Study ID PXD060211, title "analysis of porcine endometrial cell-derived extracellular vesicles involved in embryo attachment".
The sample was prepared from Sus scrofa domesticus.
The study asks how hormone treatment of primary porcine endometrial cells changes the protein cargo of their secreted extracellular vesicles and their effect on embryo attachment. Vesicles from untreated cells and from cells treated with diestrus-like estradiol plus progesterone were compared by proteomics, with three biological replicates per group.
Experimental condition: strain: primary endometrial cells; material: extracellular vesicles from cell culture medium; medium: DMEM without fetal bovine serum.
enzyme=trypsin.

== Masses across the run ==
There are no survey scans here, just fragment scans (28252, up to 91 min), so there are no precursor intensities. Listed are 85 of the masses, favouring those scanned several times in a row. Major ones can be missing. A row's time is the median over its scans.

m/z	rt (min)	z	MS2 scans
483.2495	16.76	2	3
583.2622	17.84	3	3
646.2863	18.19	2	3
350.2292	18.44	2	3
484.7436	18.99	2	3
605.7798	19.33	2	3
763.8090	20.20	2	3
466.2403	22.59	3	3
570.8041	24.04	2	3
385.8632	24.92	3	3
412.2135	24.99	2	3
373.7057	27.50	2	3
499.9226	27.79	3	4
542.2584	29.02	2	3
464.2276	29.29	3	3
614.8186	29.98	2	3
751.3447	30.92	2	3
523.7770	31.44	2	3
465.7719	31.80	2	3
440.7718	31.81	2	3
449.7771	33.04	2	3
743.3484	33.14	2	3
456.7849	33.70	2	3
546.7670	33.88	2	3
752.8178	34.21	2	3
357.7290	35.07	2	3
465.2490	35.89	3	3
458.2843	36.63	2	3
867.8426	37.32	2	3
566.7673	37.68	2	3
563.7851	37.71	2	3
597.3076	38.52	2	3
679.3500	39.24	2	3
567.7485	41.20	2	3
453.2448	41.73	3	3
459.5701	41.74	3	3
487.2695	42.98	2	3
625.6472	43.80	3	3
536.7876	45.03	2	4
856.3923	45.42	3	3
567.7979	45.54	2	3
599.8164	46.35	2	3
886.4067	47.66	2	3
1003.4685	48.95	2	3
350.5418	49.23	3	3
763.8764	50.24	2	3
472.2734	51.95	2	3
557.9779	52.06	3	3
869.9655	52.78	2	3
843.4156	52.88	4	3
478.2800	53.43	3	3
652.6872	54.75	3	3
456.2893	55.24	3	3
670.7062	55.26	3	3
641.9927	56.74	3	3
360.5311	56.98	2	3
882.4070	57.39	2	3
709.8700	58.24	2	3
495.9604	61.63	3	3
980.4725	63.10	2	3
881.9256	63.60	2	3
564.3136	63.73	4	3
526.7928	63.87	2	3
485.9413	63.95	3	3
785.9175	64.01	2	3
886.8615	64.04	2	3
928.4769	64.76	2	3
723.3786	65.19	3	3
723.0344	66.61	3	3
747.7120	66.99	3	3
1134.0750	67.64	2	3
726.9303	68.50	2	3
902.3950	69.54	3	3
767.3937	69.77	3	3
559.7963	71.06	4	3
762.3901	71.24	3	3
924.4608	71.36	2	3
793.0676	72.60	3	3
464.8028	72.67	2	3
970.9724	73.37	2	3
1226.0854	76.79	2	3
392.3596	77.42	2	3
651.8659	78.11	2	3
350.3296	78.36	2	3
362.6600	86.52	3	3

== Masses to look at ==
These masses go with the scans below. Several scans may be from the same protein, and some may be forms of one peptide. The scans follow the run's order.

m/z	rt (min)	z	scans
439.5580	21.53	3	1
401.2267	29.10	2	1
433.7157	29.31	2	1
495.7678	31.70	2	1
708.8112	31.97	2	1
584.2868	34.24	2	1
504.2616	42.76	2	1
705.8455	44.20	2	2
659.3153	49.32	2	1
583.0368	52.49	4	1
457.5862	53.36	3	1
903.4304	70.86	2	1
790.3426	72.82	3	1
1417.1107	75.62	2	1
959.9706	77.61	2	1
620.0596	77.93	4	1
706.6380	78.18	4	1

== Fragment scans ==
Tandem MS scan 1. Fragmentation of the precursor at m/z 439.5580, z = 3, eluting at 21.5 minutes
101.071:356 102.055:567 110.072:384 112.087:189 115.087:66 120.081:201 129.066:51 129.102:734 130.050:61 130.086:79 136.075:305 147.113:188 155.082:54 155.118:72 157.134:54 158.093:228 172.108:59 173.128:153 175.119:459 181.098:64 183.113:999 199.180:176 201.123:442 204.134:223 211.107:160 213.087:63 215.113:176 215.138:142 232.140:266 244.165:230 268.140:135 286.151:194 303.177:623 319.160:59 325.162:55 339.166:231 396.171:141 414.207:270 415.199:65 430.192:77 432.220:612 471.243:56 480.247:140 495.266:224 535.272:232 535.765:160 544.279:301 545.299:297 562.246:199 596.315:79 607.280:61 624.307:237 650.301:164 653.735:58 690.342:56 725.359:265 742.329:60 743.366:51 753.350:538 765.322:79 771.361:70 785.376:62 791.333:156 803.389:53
Top candidate: EVQREELEAGR at M+1 [0.99]
Protein: Galactokinase (GALK1, A0A5G2QDU1)
Annotation:
101.071 356 immonium Q
102.055 567 a1
110.072 384 n/a
112.087 189 immonium R-NH3
115.087 66 n/a
120.081 201 n/a
129.066 51 int AG
129.102 734 n/a
130.050 61 n/a
130.086 79 n/a
136.075 305 n/a
147.113 188 n/a
155.082 54 n/a
155.118 72 n/a
157.134 54 n/a
158.093 228 y1-NH3
172.108 59 n/a
173.128 153 n/a
175.119 459 y1
181.098 64 n/a
183.113 999 n/a
199.180 176 n/a
201.123 442 a2
204.134 223 n/a
211.107 160 b2-H2O
213.087 63 n/a
215.113 176 y2-NH3
215.138 142 n/a
232.140 266 y2
244.165 230 n/a
268.140 135 n/a
286.151 194 y3-NH3
303.177 623 y3
319.160 59 n/a
325.162 55 n/a
339.166 231 b3-H2O
396.171 141 n/a
414.207 270 y4-H2O
415.199 65 n/a
430.192 77 n/a
432.220 612 y4
471.243 56 y8-H2O++
480.247 140 y8++
495.266 224 b4-H2O
535.272 232 y9-H2O++
535.765 160 y9-NH3++
544.279 301 y9++
545.299 297 y5
562.246 199 n/a
596.315 79 n/a
607.280 61 n/a
624.307 237 b5-H2O
650.301 164 n/a
653.735 58 n/a
690.342 56 n/a
725.359 265 n/a
742.329 60 n/a
743.366 51 a6
753.350 538 b6-H2O
765.322 79 n/a
771.361 70 b6
785.376 62 y7-H2O
791.333 156 n/a
803.389 53 y7

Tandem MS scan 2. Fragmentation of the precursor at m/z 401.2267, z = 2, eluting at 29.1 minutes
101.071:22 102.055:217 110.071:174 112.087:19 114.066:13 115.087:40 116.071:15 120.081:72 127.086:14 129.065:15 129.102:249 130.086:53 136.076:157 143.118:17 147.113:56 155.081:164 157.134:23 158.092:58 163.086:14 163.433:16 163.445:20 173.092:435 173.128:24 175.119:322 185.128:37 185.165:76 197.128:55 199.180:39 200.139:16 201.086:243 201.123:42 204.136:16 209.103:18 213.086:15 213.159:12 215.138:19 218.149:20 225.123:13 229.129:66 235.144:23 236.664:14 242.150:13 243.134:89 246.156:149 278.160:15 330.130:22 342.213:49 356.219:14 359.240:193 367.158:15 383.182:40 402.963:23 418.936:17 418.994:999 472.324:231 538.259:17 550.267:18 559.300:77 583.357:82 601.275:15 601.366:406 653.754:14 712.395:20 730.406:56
Top candidate: AEELLAR [0.99]
Protein: Galactokinase (GALK1, A0A5G2QDU1)
Annotation:
101.071 22 n/a
102.055 217 immonium E
110.071 174 n/a
112.087 19 immonium R-NH3
114.066 13 n/a
115.087 40 n/a
116.071 15 n/a
120.081 72 n/a
127.086 14 n/a
129.065 15 n/a
129.102 249 n/a
130.086 53 n/a
136.076 157 n/a
143.118 17 n/a
147.113 56 n/a
155.081 164 n/a
157.134 23 int LA-CO
158.092 58 y1-NH3
163.086 14 n/a
163.433 16 n/a
163.445 20 n/a
173.092 435 a2
173.128 24 n/a
175.119 322 y1
185.128 37 int LA
185.165 76 n/a
197.128 55 n/a
199.180 39 n/a
200.139 16 n/a
201.086 243 b2
201.123 42 n/a
204.136 16 n/a
209.103 18 n/a
213.086 15 n/a
213.159 12 n/a
215.138 19 int EL-CO
218.149 20 n/a
225.123 13 int EL-H2O
229.129 66 y2-NH3
235.144 23 n/a
236.664 14 y4++
242.150 13 n/a
243.134 89 int EL
246.156 149 y2
278.160 15 n/a
330.130 22 b3
342.213 49 y3-NH3
356.219 14 int ELL
359.240 193 y3
367.158 15 n/a
383.182 40 n/a
402.963 23 n/a
418.936 17 n/a
418.994 999 n/a
472.324 231 y4
538.259 17 n/a
550.267 18 n/a
559.300 77 n/a
583.357 82 y5-H2O
601.275 15 n/a
601.366 406 y5
653.754 14 n/a
712.395 20 y6-H2O
730.406 56 y6

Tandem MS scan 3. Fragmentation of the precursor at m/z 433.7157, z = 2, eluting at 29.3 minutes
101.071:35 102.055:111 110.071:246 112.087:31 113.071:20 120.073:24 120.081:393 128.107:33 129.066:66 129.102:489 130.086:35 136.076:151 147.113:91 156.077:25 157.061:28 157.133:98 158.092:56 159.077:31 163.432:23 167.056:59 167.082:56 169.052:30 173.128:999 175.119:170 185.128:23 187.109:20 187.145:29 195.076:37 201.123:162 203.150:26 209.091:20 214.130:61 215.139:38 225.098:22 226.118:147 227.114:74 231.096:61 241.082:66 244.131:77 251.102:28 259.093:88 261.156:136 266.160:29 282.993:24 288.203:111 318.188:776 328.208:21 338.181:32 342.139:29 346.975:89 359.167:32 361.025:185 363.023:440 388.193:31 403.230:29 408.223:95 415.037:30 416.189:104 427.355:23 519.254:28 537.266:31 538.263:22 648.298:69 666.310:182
Top candidate: SLEEFNK [0.99]
Protein: Fetuin B (FETUB, F1SFI6)
Annotation:
101.071 35 n/a
102.055 111 immonium E
110.071 246 n/a
112.087 31 n/a
113.071 20 n/a
120.073 24 n/a
120.081 393 immonium F
128.107 33 n/a
129.066 66 n/a
129.102 489 y1-H2O
130.086 35 y1-NH3
136.076 151 n/a
147.113 91 y1
156.077 25 n/a
157.061 28 n/a
157.133 98 n/a
158.092 56 n/a
159.077 31 n/a
163.432 23 n/a
167.056 59 n/a
167.082 56 n/a
169.052 30 n/a
173.128 999 a2
175.119 170 n/a
185.128 23 n/a
187.109 20 n/a
187.145 29 n/a
195.076 37 n/a
201.123 162 b2
203.150 26 n/a
209.091 20 n/a
214.130 61 n/a
215.139 38 n/a
225.098 22 n/a
226.118 147 n/a
227.114 74 n/a
231.096 61 n/a
241.082 66 n/a
244.131 77 y2-NH3
251.102 28 n/a
259.093 88 n/a
261.156 136 y2
266.160 29 n/a
282.993 24 n/a
288.203 111 n/a
318.188 776 n/a
328.208 21 n/a
338.181 32 n/a
342.139 29 n/a
346.975 89 n/a
359.167 32 n/a
361.025 185 n/a
363.023 440 n/a
388.193 31 n/a
403.230 29 n/a
408.223 95 y3
415.037 30 n/a
416.189 104 n/a
427.355 23 n/a
519.254 28 y4-H2O
537.266 31 y4
538.263 22 n/a
648.298 69 y5-H2O
666.310 182 y5

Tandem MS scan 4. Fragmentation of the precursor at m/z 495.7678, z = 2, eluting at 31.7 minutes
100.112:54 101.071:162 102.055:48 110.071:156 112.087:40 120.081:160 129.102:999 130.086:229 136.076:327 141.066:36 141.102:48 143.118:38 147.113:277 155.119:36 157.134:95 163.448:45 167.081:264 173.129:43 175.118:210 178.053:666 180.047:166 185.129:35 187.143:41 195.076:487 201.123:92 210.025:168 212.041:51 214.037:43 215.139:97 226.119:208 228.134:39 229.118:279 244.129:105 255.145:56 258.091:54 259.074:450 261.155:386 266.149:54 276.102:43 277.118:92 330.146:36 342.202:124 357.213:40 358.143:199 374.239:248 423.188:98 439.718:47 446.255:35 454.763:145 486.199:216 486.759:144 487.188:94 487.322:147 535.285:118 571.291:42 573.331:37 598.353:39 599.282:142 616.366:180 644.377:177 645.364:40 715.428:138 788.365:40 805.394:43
Top candidate: QM[Oxidation]VEILNK [0.99]
Protein: Glutaredoxin 3 (A0A8D1IYL5)
Annotation:
100.112 54 n/a
101.071 162 a1
102.055 48 immonium E
110.071 156 n/a
112.087 40 n/a
120.081 160 n/a
129.102 999 y1-H2O
130.086 229 y1-NH3
136.076 327 n/a
141.066 36 n/a
141.102 48 n/a
143.118 38 n/a
147.113 277 y1
155.119 36 n/a
157.134 95 n/a
163.448 45 n/a
167.081 264 n/a
173.129 43 n/a
175.118 210 n/a
178.053 666 n/a
180.047 166 n/a
185.129 35 n/a
187.143 41 n/a
195.076 487 n/a
201.123 92 n/a
210.025 168 n/a
212.041 51 n/a
214.037 43 n/a
215.139 97 n/a
226.119 208 n/a
228.134 39 n/a
229.118 279 n/a
244.129 105 y2-NH3
255.145 56 n/a
258.091 54 b2-H2O
259.074 450 b2-NH3
261.155 386 y2
266.149 54 n/a
276.102 43 b2
277.118 92 n/a
330.146 36 n/a
342.202 124 int VEI
357.213 40 y3-NH3
358.143 199 b3-NH3
374.239 248 y3
423.188 98 n/a
439.718 47 n/a
446.255 35 n/a
454.763 145 n/a
486.199 216 b4-H2O
486.759 144 parent-H2O++
487.188 94 b4-NH3
487.322 147 y4
535.285 118 n/a
571.291 42 n/a
573.331 37 n/a
598.353 39 y5-H2O
599.282 142 b5-H2O
616.366 180 y5
644.377 177 n/a
645.364 40 n/a
715.428 138 y6
788.365 40 n/a
805.394 43 n/a

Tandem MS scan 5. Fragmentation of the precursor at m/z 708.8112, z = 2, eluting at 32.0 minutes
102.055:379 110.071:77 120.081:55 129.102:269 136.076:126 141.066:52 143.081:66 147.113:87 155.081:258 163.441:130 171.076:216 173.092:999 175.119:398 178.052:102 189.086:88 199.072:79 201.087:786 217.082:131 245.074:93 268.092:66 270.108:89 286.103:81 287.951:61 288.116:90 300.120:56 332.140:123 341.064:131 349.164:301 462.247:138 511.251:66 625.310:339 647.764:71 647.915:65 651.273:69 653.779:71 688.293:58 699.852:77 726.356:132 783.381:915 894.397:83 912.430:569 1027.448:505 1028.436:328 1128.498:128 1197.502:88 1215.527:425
Top candidate: AESTDEGTYIC[+71.0371]R at M+1 [0.90]
Protein: Interleukin 11 receptor subunit alpha (IL11RA, A0A8D0JNP2)
Annotation:
102.055 379 immonium E
110.071 77 n/a
120.081 55 n/a
129.102 269 n/a
136.076 126 immonium Y
141.066 52 n/a
143.081 66 n/a
147.113 87 n/a
155.081 258 n/a
163.441 130 n/a
171.076 216 int ST-H2O
173.092 999 a2
175.119 398 y1
178.052 102 n/a
189.086 88 int ST
199.072 79 int ES-H2O
201.087 786 b2
217.082 131 int ES
245.074 93 int DE
268.092 66 n/a
270.108 89 b3-H2O
286.103 81 n/a
287.951 61 n/a
288.116 90 b3
300.120 56 n/a
332.140 123 y2-NH3
341.064 131 n/a
349.164 301 y2
462.247 138 y3
511.251 66 n/a
625.310 339 y4
647.764 71 n/a
647.915 65 n/a
651.273 69 n/a
653.779 71 n/a
688.293 58 n/a
699.852 77 n/a
726.356 132 y5
783.381 915 y6
894.397 83 n/a
912.430 569 y7
1027.448 505 y8
1028.436 328 n/a
1128.498 128 y9
1197.502 88 y10-H2O
1215.527 425 y10

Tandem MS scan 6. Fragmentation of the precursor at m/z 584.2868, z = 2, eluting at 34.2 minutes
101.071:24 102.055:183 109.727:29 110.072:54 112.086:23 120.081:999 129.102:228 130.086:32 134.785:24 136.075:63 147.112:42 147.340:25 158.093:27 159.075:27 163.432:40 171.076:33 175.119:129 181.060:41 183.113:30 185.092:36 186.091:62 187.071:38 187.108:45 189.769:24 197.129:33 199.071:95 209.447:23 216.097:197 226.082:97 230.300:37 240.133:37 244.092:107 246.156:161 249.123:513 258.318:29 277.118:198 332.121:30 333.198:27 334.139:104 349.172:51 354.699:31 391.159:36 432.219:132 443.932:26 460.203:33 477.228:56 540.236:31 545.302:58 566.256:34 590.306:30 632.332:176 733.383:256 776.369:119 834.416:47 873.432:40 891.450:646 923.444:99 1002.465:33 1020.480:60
Top candidate: FEGTTSLGEAR [0.99]
Protein: VPS26 retromer complex component B (VPS26B, A0A8D0UBS8)
Annotation:
101.071 24 n/a
102.055 183 immonium E
109.727 29 n/a
110.072 54 n/a
112.086 23 immonium R-NH3
120.081 999 immonium F
129.102 228 n/a
130.086 32 n/a
134.785 24 n/a
136.075 63 n/a
147.112 42 n/a
147.340 25 n/a
158.093 27 y1-NH3
159.075 27 int GT
163.432 40 n/a
171.076 33 n/a
175.119 129 y1
181.060 41 n/a
183.113 30 n/a
185.092 36 n/a
186.091 62 n/a
187.071 38 int EG
187.108 45 n/a
189.769 24 n/a
197.129 33 n/a
199.071 95 n/a
209.447 23 n/a
216.097 197 n/a
226.082 97 n/a
230.300 37 n/a
240.133 37 n/a
244.092 107 n/a
246.156 161 y2
249.123 513 a2
258.318 29 n/a
277.118 198 b2
332.121 30 n/a
333.198 27 n/a
334.139 104 b3
349.172 51 n/a
354.699 31 n/a
391.159 36 n/a
432.219 132 y4
443.932 26 n/a
460.203 33 n/a
477.228 56 n/a
540.236 31 n/a
545.302 58 y5
566.256 34 n/a
590.306 30 n/a
632.332 176 y6
733.383 256 y7
776.369 119 n/a
834.416 47 n/a
873.432 40 y9-H2O
891.450 646 y9
923.444 99 n/a
1002.465 33 n/a
1020.480 60 n/a

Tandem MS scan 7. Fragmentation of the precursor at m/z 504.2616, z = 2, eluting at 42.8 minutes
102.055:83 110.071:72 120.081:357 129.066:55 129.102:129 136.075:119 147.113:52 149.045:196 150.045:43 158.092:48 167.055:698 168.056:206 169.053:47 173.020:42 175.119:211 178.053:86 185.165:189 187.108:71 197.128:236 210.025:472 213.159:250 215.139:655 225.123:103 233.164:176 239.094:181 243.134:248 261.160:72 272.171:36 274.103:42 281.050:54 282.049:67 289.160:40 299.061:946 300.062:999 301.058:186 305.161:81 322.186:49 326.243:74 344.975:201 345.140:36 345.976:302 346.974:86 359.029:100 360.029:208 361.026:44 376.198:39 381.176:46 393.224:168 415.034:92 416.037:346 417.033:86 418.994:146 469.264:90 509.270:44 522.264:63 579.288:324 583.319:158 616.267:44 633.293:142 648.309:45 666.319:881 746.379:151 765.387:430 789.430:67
Top candidate: ELVSGEAFR [0.99]
Protein: Galactokinase (GALK1, A0A5G2QDU1)
Annotation:
102.055 83 a1
110.071 72 n/a
120.081 357 immonium F
129.066 55 n/a
129.102 129 n/a
136.075 119 n/a
147.113 52 n/a
149.045 196 n/a
150.045 43 n/a
158.092 48 y1-NH3
167.055 698 n/a
168.056 206 n/a
169.053 47 n/a
173.020 42 n/a
175.119 211 y1
178.053 86 n/a
185.165 189 n/a
187.108 71 n/a
197.128 236 n/a
210.025 472 n/a
213.159 250 n/a
215.139 655 a2
225.123 103 b2-H2O
233.164 176 n/a
239.094 181 n/a
243.134 248 b2
261.160 72 n/a
272.171 36 n/a
274.103 42 int SGE
281.050 54 n/a
282.049 67 n/a
289.160 40 n/a
299.061 946 n/a
300.062 999 n/a
301.058 186 n/a
305.161 81 y2-NH3
322.186 49 y2
326.243 74 n/a
344.975 201 n/a
345.140 36 int SGEA
345.976 302 n/a
346.974 86 n/a
359.029 100 n/a
360.029 208 n/a
361.026 44 n/a
376.198 39 y3-NH3
381.176 46 n/a
393.224 168 y3
415.034 92 n/a
416.037 346 n/a
417.033 86 n/a
418.994 146 n/a
469.264 90 n/a
509.270 44 n/a
522.264 63 y4
579.288 324 y5
583.319 158 n/a
616.267 44 n/a
633.293 142 n/a
648.309 45 y6-H2O
666.319 881 y6
746.379 151 n/a
765.387 430 y7
789.430 67 n/a

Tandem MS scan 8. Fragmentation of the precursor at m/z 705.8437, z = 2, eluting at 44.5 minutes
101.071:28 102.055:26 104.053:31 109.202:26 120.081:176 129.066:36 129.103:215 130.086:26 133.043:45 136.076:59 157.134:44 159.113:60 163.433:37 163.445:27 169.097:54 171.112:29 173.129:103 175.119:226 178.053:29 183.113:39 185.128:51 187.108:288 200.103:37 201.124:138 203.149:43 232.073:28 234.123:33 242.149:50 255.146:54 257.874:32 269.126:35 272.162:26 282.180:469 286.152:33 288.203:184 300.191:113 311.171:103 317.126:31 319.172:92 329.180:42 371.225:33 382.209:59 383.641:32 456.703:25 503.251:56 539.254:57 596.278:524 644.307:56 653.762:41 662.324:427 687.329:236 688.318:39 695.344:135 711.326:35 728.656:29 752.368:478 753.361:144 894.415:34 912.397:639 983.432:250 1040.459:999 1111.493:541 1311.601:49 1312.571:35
Top candidate: VSLGGAC[+71.0371]GVGGYGSR [0.90]
Protein: Keratin, type II cytoskeletal 5 (KRT5, F1SGG6) (or a close relative)
Annotation:
101.071 28 n/a
102.055 26 n/a
104.053 31 n/a
109.202 26 n/a
120.081 176 n/a
129.066 36 n/a
129.103 215 n/a
130.086 26 n/a
133.043 45 n/a
136.076 59 immonium Y
157.134 44 n/a
159.113 60 a2
163.433 37 n/a
163.445 27 n/a
169.097 54 b2-H2O
171.112 29 n/a
173.129 103 n/a
175.119 226 y1
178.053 29 n/a
183.113 39 n/a
185.128 51 n/a
187.108 288 b2
200.103 37 n/a
201.124 138 n/a
203.149 43 n/a
232.073 28 n/a
234.123 33 n/a
242.149 50 n/a
255.146 54 n/a
257.874 32 n/a
269.126 35 n/a
272.162 26 n/a
282.180 469 b3-H2O
286.152 33 n/a
288.203 184 n/a
300.191 113 b3
311.171 103 n/a
317.126 31 n/a
319.172 92 y3
329.180 42 n/a
371.225 33 n/a
382.209 59 n/a
383.641 32 n/a
456.703 25 n/a
503.251 56 n/a
539.254 57 y5
596.278 524 y6
644.307 56 n/a
653.762 41 n/a
662.324 427 n/a
687.329 236 n/a
688.318 39 n/a
695.344 135 y7
711.326 35 n/a
728.656 29 n/a
752.368 478 y8
753.361 144 n/a
894.415 34 n/a
912.397 639 n/a
983.432 250 n/a
1040.459 999 n/a
1111.493 541 y12
1311.601 49 y14
1312.571 35 n/a

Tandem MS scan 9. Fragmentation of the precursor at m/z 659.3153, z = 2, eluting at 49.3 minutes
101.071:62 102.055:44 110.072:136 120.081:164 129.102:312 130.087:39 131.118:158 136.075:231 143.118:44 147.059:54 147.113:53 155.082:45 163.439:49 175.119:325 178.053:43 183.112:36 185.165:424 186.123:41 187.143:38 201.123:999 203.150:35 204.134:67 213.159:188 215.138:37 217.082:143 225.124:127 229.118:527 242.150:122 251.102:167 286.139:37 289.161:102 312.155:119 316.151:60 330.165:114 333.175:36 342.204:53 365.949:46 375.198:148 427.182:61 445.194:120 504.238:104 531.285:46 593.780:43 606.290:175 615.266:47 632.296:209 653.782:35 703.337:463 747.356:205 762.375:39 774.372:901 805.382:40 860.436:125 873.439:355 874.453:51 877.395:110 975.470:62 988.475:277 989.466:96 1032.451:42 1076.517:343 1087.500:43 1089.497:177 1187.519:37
Top candidate: DLTDVAAQEAER [0.99]
Protein: Methylthioribose-1-phosphate isomerase (MRI1, A0A8D1Q6A0)
Annotation:
101.071 62 immonium Q
102.055 44 immonium E
110.072 136 n/a
120.081 164 n/a
129.102 312 n/a
130.087 39 n/a
131.118 158 n/a
136.075 231 n/a
143.118 44 n/a
147.059 54 n/a
147.113 53 n/a
155.082 45 n/a
163.439 49 n/a
175.119 325 y1
178.053 43 n/a
183.112 36 n/a
185.165 424 n/a
186.123 41 n/a
187.143 38 int LT-CO
201.123 999 a2
203.150 35 n/a
204.134 67 n/a
213.159 188 n/a
215.138 37 int LT
217.082 143 int TD
225.124 127 n/a
229.118 527 b2
242.150 122 int VAA
251.102 167 n/a
286.139 37 int DVA
289.161 102 n/a
312.155 119 b3-H2O
316.151 60 int TDV
330.165 114 b3
333.175 36 n/a
342.204 53 n/a
365.949 46 n/a
375.198 148 y3
427.182 61 b4-H2O
445.194 120 b4
504.238 104 y4
531.285 46 n/a
593.780 43 n/a
606.290 175 n/a
615.266 47 y5-NH3
632.296 209 y5
653.782 35 n/a
703.337 463 y6
747.356 205 n/a
762.375 39 n/a
774.372 901 y7
805.382 40 n/a
860.436 125 n/a
873.439 355 y8
874.453 51 n/a
877.395 110 n/a
975.470 62 n/a
988.475 277 y9
989.466 96 n/a
1032.451 42 n/a
1076.517 343 n/a
1087.500 43 n/a
1089.497 177 y10
1187.519 37 n/a

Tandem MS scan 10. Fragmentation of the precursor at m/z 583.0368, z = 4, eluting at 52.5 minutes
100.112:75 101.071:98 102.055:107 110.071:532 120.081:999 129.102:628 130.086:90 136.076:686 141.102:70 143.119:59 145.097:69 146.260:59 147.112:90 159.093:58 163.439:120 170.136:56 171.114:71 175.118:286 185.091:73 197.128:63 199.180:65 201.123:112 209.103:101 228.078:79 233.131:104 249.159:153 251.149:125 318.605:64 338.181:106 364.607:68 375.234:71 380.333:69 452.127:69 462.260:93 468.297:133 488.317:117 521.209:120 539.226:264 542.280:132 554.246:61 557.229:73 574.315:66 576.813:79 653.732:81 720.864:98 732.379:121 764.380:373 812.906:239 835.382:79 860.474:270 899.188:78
Top candidate: HASSSSFPSGGSEHLKEDLSLR at M+1 [0.90]
Protein: Glutaredoxin 3 (A0A8D1IYL5)
Annotation:
100.112 75 n/a
101.071 98 n/a
102.055 107 immonium E
110.071 532 immonium H
120.081 999 immonium F
129.102 628 n/a
130.086 90 n/a
136.076 686 n/a
141.102 70 n/a
143.119 59 n/a
145.097 69 n/a
146.260 59 n/a
147.112 90 n/a
159.093 58 n/a
163.439 120 n/a
170.136 56 n/a
171.114 71 n/a
175.118 286 y1
185.091 73 int PS
197.128 63 n/a
199.180 65 n/a
201.123 112 int LS
209.103 101 b2
228.078 79 n/a
233.131 104 n/a
249.159 153 n/a
251.149 125 int HL
318.605 64 n/a
338.181 106 n/a
364.607 68 n/a
375.234 71 y3
380.333 69 n/a
452.127 69 n/a
462.260 93 n/a
468.297 133 n/a
488.317 117 y4
521.209 120 n/a
539.226 264 b6-H2O
542.280 132 y15+++
554.246 61 n/a
557.229 73 b6
574.315 66 n/a
576.813 79 n/a
653.732 81 n/a
720.864 98 y13++
732.379 121 y6
764.380 373 y14++
812.906 239 y15++
835.382 79 n/a
860.474 270 y7
899.188 78 n/a

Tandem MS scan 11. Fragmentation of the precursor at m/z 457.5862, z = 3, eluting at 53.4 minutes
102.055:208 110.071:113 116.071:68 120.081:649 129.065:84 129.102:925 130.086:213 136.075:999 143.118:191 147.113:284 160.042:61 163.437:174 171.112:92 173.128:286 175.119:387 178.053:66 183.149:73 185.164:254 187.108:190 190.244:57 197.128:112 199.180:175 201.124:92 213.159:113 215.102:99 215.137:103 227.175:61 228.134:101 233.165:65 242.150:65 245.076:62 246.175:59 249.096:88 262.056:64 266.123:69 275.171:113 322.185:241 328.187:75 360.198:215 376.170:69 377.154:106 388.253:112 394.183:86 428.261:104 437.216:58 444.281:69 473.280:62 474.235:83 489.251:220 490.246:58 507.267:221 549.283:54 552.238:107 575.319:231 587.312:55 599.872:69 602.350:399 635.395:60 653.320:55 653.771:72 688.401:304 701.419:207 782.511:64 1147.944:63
Top candidate: QHQLYVDVLGAK [0.99]
Protein: Dimethylarginine dimethylaminohydrolase 1 (DDAH1, A0A4X1UAI2)
Annotation:
102.055 208 n/a
110.071 113 immonium H
116.071 68 n/a
120.081 649 n/a
129.065 84 n/a
129.102 925 y1-H2O
130.086 213 y1-NH3
136.075 999 immonium Y
143.118 191 n/a
147.113 284 y1
160.042 61 n/a
163.437 174 n/a
171.112 92 n/a
173.128 286 n/a
175.119 387 n/a
178.053 66 n/a
183.149 73 n/a
185.164 254 n/a
187.108 190 n/a
190.244 57 n/a
197.128 112 n/a
199.180 175 n/a
201.124 92 y2-NH3
213.159 113 n/a
215.102 99 n/a
215.137 103 n/a
227.175 61 n/a
228.134 101 n/a
233.165 65 n/a
242.150 65 int LGA
245.076 62 n/a
246.175 59 n/a
249.096 88 b2-NH3
262.056 64 n/a
266.123 69 b2
275.171 113 y3
322.185 241 n/a
328.187 75 int DVL
360.198 215 n/a
376.170 69 b3-H2O
377.154 106 b3-NH3
388.253 112 y4
394.183 86 b3
428.261 104 n/a
437.216 58 n/a
444.281 69 n/a
473.280 62 n/a
474.235 83 n/a
489.251 220 b4-H2O
490.246 58 n/a
507.267 221 b4
549.283 54 n/a
552.238 107 n/a
575.319 231 n/a
587.312 55 n/a
599.872 69 n/a
602.350 399 y6
635.395 60 n/a
653.320 55 n/a
653.771 72 n/a
688.401 304 n/a
701.419 207 y7
782.511 64 n/a
1147.944 63 n/a

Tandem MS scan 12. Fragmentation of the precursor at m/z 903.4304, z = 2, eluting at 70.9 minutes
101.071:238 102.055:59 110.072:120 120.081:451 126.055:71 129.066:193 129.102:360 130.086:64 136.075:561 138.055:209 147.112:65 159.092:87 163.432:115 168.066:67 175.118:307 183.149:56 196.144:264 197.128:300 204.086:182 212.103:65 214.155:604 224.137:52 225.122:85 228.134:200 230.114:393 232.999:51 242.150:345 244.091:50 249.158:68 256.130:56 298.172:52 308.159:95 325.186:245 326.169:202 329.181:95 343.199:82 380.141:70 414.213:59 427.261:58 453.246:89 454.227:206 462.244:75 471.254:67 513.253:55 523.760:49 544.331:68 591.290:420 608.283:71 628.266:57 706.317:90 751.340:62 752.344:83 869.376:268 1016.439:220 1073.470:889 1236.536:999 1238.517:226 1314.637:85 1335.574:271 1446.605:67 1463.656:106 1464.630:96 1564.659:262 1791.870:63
Top candidate: QITQVYGFYDEC[+71.0371]LR [0.90]
Protein: Serine/threonine-protein phosphatase 2A catalytic subunit beta isoform (PPP2CB, P11493) (or a close relative)
Annotation:
101.071 238 a1
102.055 59 immonium E
110.072 120 n/a
120.081 451 immonium F
126.055 71 n/a
129.066 193 n/a
129.102 360 n/a
130.086 64 n/a
136.075 561 immonium Y
138.055 209 n/a
147.112 65 n/a
159.092 87 n/a
163.432 115 n/a
168.066 67 n/a
175.118 307 y1
183.149 56 n/a
196.144 264 n/a
197.128 300 n/a
204.086 182 n/a
212.103 65 int TQ-H2O
214.155 604 a2
224.137 52 b2-H2O
225.122 85 b2-NH3
228.134 200 int QV
230.114 393 int TQ
232.999 51 n/a
242.150 345 b2
244.091 50 n/a
249.158 68 n/a
256.130 56 n/a
298.172 52 n/a
308.159 95 n/a
325.186 245 b3-H2O
326.169 202 b3-NH3
329.181 95 int TQV
343.199 82 b3
380.141 70 n/a
414.213 59 n/a
427.261 58 n/a
453.246 89 b4-H2O
454.227 206 b4-NH3
462.244 75 y3
471.254 67 b4
513.253 55 n/a
523.760 49 n/a
544.331 68 n/a
591.290 420 y4
608.283 71 n/a
628.266 57 n/a
706.317 90 y5
751.340 62 n/a
752.344 83 n/a
869.376 268 y6
1016.439 220 y7
1073.470 889 y8
1236.536 999 y9
1238.517 226 n/a
1314.637 85 n/a
1335.574 271 n/a
1446.605 67 n/a
1463.656 106 y11
1464.630 96 n/a
1564.659 262 n/a
1791.870 63 n/a

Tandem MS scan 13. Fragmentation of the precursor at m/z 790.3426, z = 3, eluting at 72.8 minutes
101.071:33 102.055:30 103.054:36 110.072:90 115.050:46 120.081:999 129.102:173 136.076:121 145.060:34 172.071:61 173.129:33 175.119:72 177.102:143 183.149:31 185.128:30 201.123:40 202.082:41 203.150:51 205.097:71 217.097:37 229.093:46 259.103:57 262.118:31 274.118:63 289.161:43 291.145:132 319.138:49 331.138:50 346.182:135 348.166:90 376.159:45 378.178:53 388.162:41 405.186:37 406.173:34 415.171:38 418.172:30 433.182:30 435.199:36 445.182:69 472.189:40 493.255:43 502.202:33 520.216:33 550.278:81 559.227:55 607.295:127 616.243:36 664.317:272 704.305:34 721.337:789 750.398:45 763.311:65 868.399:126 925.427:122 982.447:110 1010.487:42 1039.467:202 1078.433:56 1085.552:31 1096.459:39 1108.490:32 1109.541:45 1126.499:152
Top candidate: GSGFGGGSGFGGGSGFGGGGFGGGGFGGGR [0.99]
Protein: Keratin 2 (KRT2, A0A8D1AGQ1) (or a close relative)
Annotation:
101.071 33 n/a
102.055 30 n/a
103.054 36 n/a
110.072 90 n/a
115.050 46 int GG
120.081 999 immonium F
129.102 173 n/a
136.076 121 n/a
145.060 34 b2
172.071 61 int GGG
173.129 33 n/a
175.119 72 y1
177.102 143 int GF-CO
183.149 31 n/a
185.128 30 n/a
201.123 40 n/a
202.082 41 b3
203.150 51 n/a
205.097 71 int GF
217.097 37 n/a
229.093 46 int GGGG
259.103 57 int GGGS
262.118 31 int GFG
274.118 63 n/a
289.161 43 y3
291.145 132 n/a
319.138 49 int GFGG
331.138 50 b4-H2O
346.182 135 y4
348.166 90 n/a
376.159 45 n/a
378.178 53 a5
388.162 41 b5-H2O
405.186 37 n/a
406.173 34 b5
415.171 38 n/a
418.172 30 n/a
433.182 30 n/a
435.199 36 n/a
445.182 69 b6-H2O
472.189 40 n/a
493.255 43 y5
502.202 33 b7-H2O
520.216 33 b7
550.278 81 y6
559.227 55 n/a
607.295 127 y7
616.243 36 n/a
664.317 272 y8
704.305 34 y9-NH3
721.337 789 y9
750.398 45 n/a
763.311 65 n/a
868.399 126 y10
925.427 122 y11
982.447 110 y12
1010.487 42 n/a
1039.467 202 y13
1078.433 56 n/a
1085.552 31 n/a
1096.459 39 n/a
1108.490 32 n/a
1109.541 45 n/a
1126.499 152 n/a

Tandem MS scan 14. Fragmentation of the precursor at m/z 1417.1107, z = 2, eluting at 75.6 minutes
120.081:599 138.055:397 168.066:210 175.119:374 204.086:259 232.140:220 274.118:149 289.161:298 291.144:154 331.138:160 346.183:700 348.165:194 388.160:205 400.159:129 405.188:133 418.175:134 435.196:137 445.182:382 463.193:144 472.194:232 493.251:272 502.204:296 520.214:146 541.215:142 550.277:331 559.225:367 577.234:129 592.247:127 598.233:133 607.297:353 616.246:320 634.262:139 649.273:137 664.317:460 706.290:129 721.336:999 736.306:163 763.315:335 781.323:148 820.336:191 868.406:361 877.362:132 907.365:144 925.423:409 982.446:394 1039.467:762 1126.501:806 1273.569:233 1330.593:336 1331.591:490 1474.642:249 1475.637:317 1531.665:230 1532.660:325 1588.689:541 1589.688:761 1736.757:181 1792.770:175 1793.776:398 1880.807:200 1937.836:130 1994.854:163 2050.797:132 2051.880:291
Top candidate: GSGFGGGSGFGGGSGFGGGSGFGGGGFGGGGFGGGR at M+2 [0.90]
Protein: Keratin 2 (KRT2, A0A8D1AGQ1) (or a close relative)
Annotation:
120.081 599 immonium F
138.055 397 n/a
168.066 210 n/a
175.119 374 y1
204.086 259 n/a
232.140 220 y2
274.118 149 n/a
289.161 298 y3
291.144 154 n/a
331.138 160 b4-H2O
346.183 700 y4
348.165 194 n/a
388.160 205 b5-H2O
400.159 129 n/a
405.188 133 n/a
418.175 134 n/a
435.196 137 a6
445.182 382 b6-H2O
463.193 144 b6
472.194 232 n/a
493.251 272 y5
502.204 296 b7-H2O
520.214 146 b7
541.215 142 n/a
550.277 331 y6
559.225 367 n/a
577.234 129 n/a
592.247 127 n/a
598.233 133 n/a
607.297 353 y7
616.246 320 n/a
634.262 139 n/a
649.273 137 n/a
664.317 460 y8
706.290 129 n/a
721.336 999 y9
736.306 163 n/a
763.315 335 n/a
781.323 148 n/a
820.336 191 n/a
868.406 361 y10
877.362 132 n/a
907.365 144 b12-H2O
925.423 409 y11
982.446 394 y12
1039.467 762 y13
1126.501 806 n/a
1273.569 233 n/a
1330.593 336 n/a
1331.591 490 n/a
1474.642 249 n/a
1475.637 317 n/a
1531.665 230 n/a
1532.660 325 n/a
1588.689 541 n/a
1589.688 761 n/a
1736.757 181 n/a
1792.770 175 n/a
1793.776 398 n/a
1880.807 200 n/a
1937.836 130 n/a
1994.854 163 n/a
2050.797 132 n/a
2051.880 291 n/a

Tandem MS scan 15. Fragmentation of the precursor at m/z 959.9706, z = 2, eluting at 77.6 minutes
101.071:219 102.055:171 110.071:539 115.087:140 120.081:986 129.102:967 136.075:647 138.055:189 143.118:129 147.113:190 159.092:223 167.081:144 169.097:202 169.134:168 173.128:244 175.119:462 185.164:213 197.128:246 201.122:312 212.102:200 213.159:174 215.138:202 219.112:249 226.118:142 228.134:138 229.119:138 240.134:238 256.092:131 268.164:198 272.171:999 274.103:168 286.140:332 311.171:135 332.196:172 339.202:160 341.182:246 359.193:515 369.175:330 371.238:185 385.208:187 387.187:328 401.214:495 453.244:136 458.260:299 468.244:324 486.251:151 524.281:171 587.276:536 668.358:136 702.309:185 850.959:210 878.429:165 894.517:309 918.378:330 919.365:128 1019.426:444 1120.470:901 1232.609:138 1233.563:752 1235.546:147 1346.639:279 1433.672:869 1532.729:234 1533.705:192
Top candidate: TDGLVSLLTTSEDADEPR [0.99]
Protein: Galactokinase (GALK1, A0A5G2QDU1)
Annotation:
101.071 219 n/a
102.055 171 immonium E
110.071 539 n/a
115.087 140 n/a
120.081 986 n/a
129.102 967 n/a
136.075 647 n/a
138.055 189 n/a
143.118 129 n/a
147.113 190 n/a
159.092 223 n/a
167.081 144 n/a
169.097 202 n/a
169.134 168 n/a
173.128 244 int SL-CO
175.119 462 y1
185.164 213 int LV-CO
197.128 246 int LT-H2O
201.122 312 int SL
212.102 200 n/a
213.159 174 int LV
215.138 202 int LT
219.112 249 n/a
226.118 142 n/a
228.134 138 n/a
229.119 138 n/a
240.134 238 n/a
256.092 131 b3-H2O
268.164 198 n/a
272.171 999 y2
274.103 168 b3
286.140 332 int DGL
311.171 135 n/a
332.196 172 n/a
339.202 160 n/a
341.182 246 n/a
359.193 515 a4
369.175 330 b4-H2O
371.238 185 n/a
385.208 187 int DGLV
387.187 328 b4
401.214 495 y3
453.244 136 n/a
458.260 299 a5
468.244 324 b5-H2O
486.251 151 b5
524.281 171 n/a
587.276 536 y5
668.358 136 b7-H2O
702.309 185 y6
850.959 210 n/a
878.429 165 n/a
894.517 309 n/a
918.378 330 y8
919.365 128 n/a
1019.426 444 y9
1120.470 901 y10
1232.609 138 n/a
1233.563 752 y11
1235.546 147 n/a
1346.639 279 y12
1433.672 869 y13
1532.729 234 y14
1533.705 192 n/a

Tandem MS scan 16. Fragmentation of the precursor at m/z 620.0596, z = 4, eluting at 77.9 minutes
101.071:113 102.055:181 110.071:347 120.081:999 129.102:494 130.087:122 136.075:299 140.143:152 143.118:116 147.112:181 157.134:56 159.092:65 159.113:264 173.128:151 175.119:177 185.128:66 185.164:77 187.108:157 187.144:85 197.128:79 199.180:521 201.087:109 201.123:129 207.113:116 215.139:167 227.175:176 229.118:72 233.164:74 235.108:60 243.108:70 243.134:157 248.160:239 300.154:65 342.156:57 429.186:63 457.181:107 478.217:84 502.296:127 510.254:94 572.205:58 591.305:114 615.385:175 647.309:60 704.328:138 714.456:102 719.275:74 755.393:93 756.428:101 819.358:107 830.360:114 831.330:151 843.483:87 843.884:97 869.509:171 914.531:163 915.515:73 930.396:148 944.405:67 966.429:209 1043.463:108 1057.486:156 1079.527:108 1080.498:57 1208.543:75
Top candidate: LLFGHSTEGDVLELFDGHFDTK [0.90]
Protein: Enolase-phosphatase 1 (A0A8D0RS86)
Annotation:
101.071 113 n/a
102.055 181 immonium E
110.071 347 immonium H
120.081 999 immonium F
129.102 494 y1-H2O
130.087 122 y1-NH3
136.075 299 n/a
140.143 152 n/a
143.118 116 n/a
147.112 181 y1
157.134 56 n/a
159.092 65 n/a
159.113 264 n/a
173.128 151 n/a
175.119 177 n/a
185.128 66 n/a
185.164 77 n/a
187.108 157 n/a
187.144 85 n/a
197.128 79 n/a
199.180 521 a2
201.087 109 n/a
201.123 129 n/a
207.113 116 n/a
215.139 167 n/a
227.175 176 b2
229.118 72 n/a
233.164 74 n/a
235.108 60 n/a
243.108 70 n/a
243.134 157 n/a
248.160 239 y2
300.154 65 n/a
342.156 57 int FGH
429.186 63 int FGHS
457.181 107 int FDGH
478.217 84 n/a
502.296 127 n/a
510.254 94 y4
572.205 58 n/a
591.305 114 n/a
615.385 175 n/a
647.309 60 y5
704.328 138 y6
714.456 102 n/a
719.275 74 n/a
755.393 93 n/a
756.428 101 n/a
819.358 107 y7
830.360 114 n/a
831.330 151 n/a
843.483 87 n/a
843.884 97 n/a
869.509 171 n/a
914.531 163 n/a
915.515 73 n/a
930.396 148 n/a
944.405 67 n/a
966.429 209 y8
1043.463 108 y19-H2O++
1057.486 156 b10
1079.527 108 y9
1080.498 57 n/a
1208.543 75 y10

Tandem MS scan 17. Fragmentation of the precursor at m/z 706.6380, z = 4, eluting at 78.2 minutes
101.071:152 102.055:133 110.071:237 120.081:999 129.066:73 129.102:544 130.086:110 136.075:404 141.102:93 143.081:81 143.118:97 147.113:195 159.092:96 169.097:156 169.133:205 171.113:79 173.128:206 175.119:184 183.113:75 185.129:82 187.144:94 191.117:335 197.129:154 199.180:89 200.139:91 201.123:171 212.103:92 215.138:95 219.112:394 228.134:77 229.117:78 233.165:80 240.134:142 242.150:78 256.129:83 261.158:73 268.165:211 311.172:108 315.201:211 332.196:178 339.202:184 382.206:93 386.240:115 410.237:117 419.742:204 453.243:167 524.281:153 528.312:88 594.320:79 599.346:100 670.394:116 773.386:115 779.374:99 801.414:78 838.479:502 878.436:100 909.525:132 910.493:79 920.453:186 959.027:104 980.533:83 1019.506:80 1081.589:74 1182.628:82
Top candidate: AFLADPSAFVAAAPVAAATTAAPAAAAAAPAK [0.90]
Protein: Large ribosomal subunit protein uL10 (RPLP0, Q29214)
Annotation:
101.071 152 n/a
102.055 133 n/a
110.071 237 n/a
120.081 999 immonium F
129.066 73 n/a
129.102 544 y1-H2O
130.086 110 y1-NH3
136.075 404 n/a
141.102 93 int AP-CO
143.081 81 int AA
143.118 97 int VA-CO
147.113 195 y1
159.092 96 n/a
169.097 156 int AP
169.133 205 int PV-CO
171.113 79 int VA
173.128 206 n/a
175.119 184 n/a
183.113 75 n/a
185.129 82 int LA
187.144 94 n/a
191.117 335 a2
197.129 154 int PV
199.180 89 n/a
200.139 91 y2-H2O
201.123 171 y2-NH3
212.103 92 n/a
215.138 95 n/a
219.112 394 b2
228.134 77 n/a
229.117 78 n/a
233.165 80 int FL-CO
240.134 142 int AAP
242.150 78 int VAA
256.129 83 int PSA
261.158 73 int FL
268.165 211 int APV
311.172 108 int AAAP
315.201 211 y3
332.196 178 b3
339.202 184 int AAPV
382.206 93 int PAAAA
386.240 115 y4
410.237 117 int PVAAA
419.742 204 y10++
453.243 167 int PAAAAA
524.281 153 n/a
528.312 88 y6
594.320 79 n/a
599.346 100 y7
670.394 116 y8
773.386 115 b8
779.374 99 n/a
801.414 78 n/a
838.479 502 y10
878.436 100 n/a
909.525 132 y11
910.493 79 n/a
920.453 186 b9
959.027 104 n/a
980.533 83 y12
1019.506 80 b10
1081.589 74 y13
1182.628 82 y14

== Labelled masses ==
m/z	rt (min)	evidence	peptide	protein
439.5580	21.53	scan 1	EVQREELEAGR at M+1	GALK1
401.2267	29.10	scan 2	AEELLAR	GALK1
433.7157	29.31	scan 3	SLEEFNK	FETUB
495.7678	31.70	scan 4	QM[Oxidation]VEILNK	Glutaredoxin 3 (A0A8D1IYL5)
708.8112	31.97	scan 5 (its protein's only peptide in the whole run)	AESTDEGTYIC[+71.0371]R at M+1	IL11RA (rests on one peptide)
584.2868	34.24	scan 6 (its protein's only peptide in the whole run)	FEGTTSLGEAR	VPS26B (rests on one peptide)
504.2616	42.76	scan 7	ELVSGEAFR	GALK1
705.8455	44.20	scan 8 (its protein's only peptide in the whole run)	VSLGGAC[+71.0371]GVGGYGSR	KRT5 (or a close relative) (rests on one peptide)
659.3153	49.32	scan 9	DLTDVAAQEAER	MRI1
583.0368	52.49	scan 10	HASSSSFPSGGSEHLKEDLSLR at M+1	Glutaredoxin 3 (A0A8D1IYL5)
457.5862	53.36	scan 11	QHQLYVDVLGAK	DDAH1
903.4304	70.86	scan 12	QITQVYGFYDEC[+71.0371]LR	PPP2CB (or a close relative)
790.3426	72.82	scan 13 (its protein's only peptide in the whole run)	GSGFGGGSGFGGGSGFGGGGFGGGGFGGGR	KRT2 (or a close relative) (rests on one peptide)
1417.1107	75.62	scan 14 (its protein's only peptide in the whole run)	GSGFGGGSGFGGGSGFGGGSGFGGGGFGGGGFGGGR at M+2	KRT2 (or a close relative) (rests on one peptide)
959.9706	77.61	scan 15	TDGLVSLLTTSEDADEPR	GALK1
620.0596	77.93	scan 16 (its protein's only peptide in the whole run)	LLFGHSTEGDVLELFDGHFDTK	Enolase-phosphatase 1 (A0A8D0RS86) (rests on one peptide)
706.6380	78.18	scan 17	AFLADPSAFVAAAPVAAATTAAPAAAAAAPAK	RPLP0

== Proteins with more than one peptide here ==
- Scans 1, 2, 7 and 15: 4 peptides of Galactokinase (GALK1, A0A5G2QDU1). These scans cover residues 9-15, 69-86 and 299-318 of its 414 residues.
- Scans 4 and 10: 2 peptides of Glutaredoxin 3 (A0A8D1IYL5). These scans cover residues 114-135 and 163-170 of its 468 residues.
- Scans 13 and 14: 2 peptides of Keratin 2 (KRT2, A0A8D1AGQ1). These scans cover residues 97-132 of its 642 residues.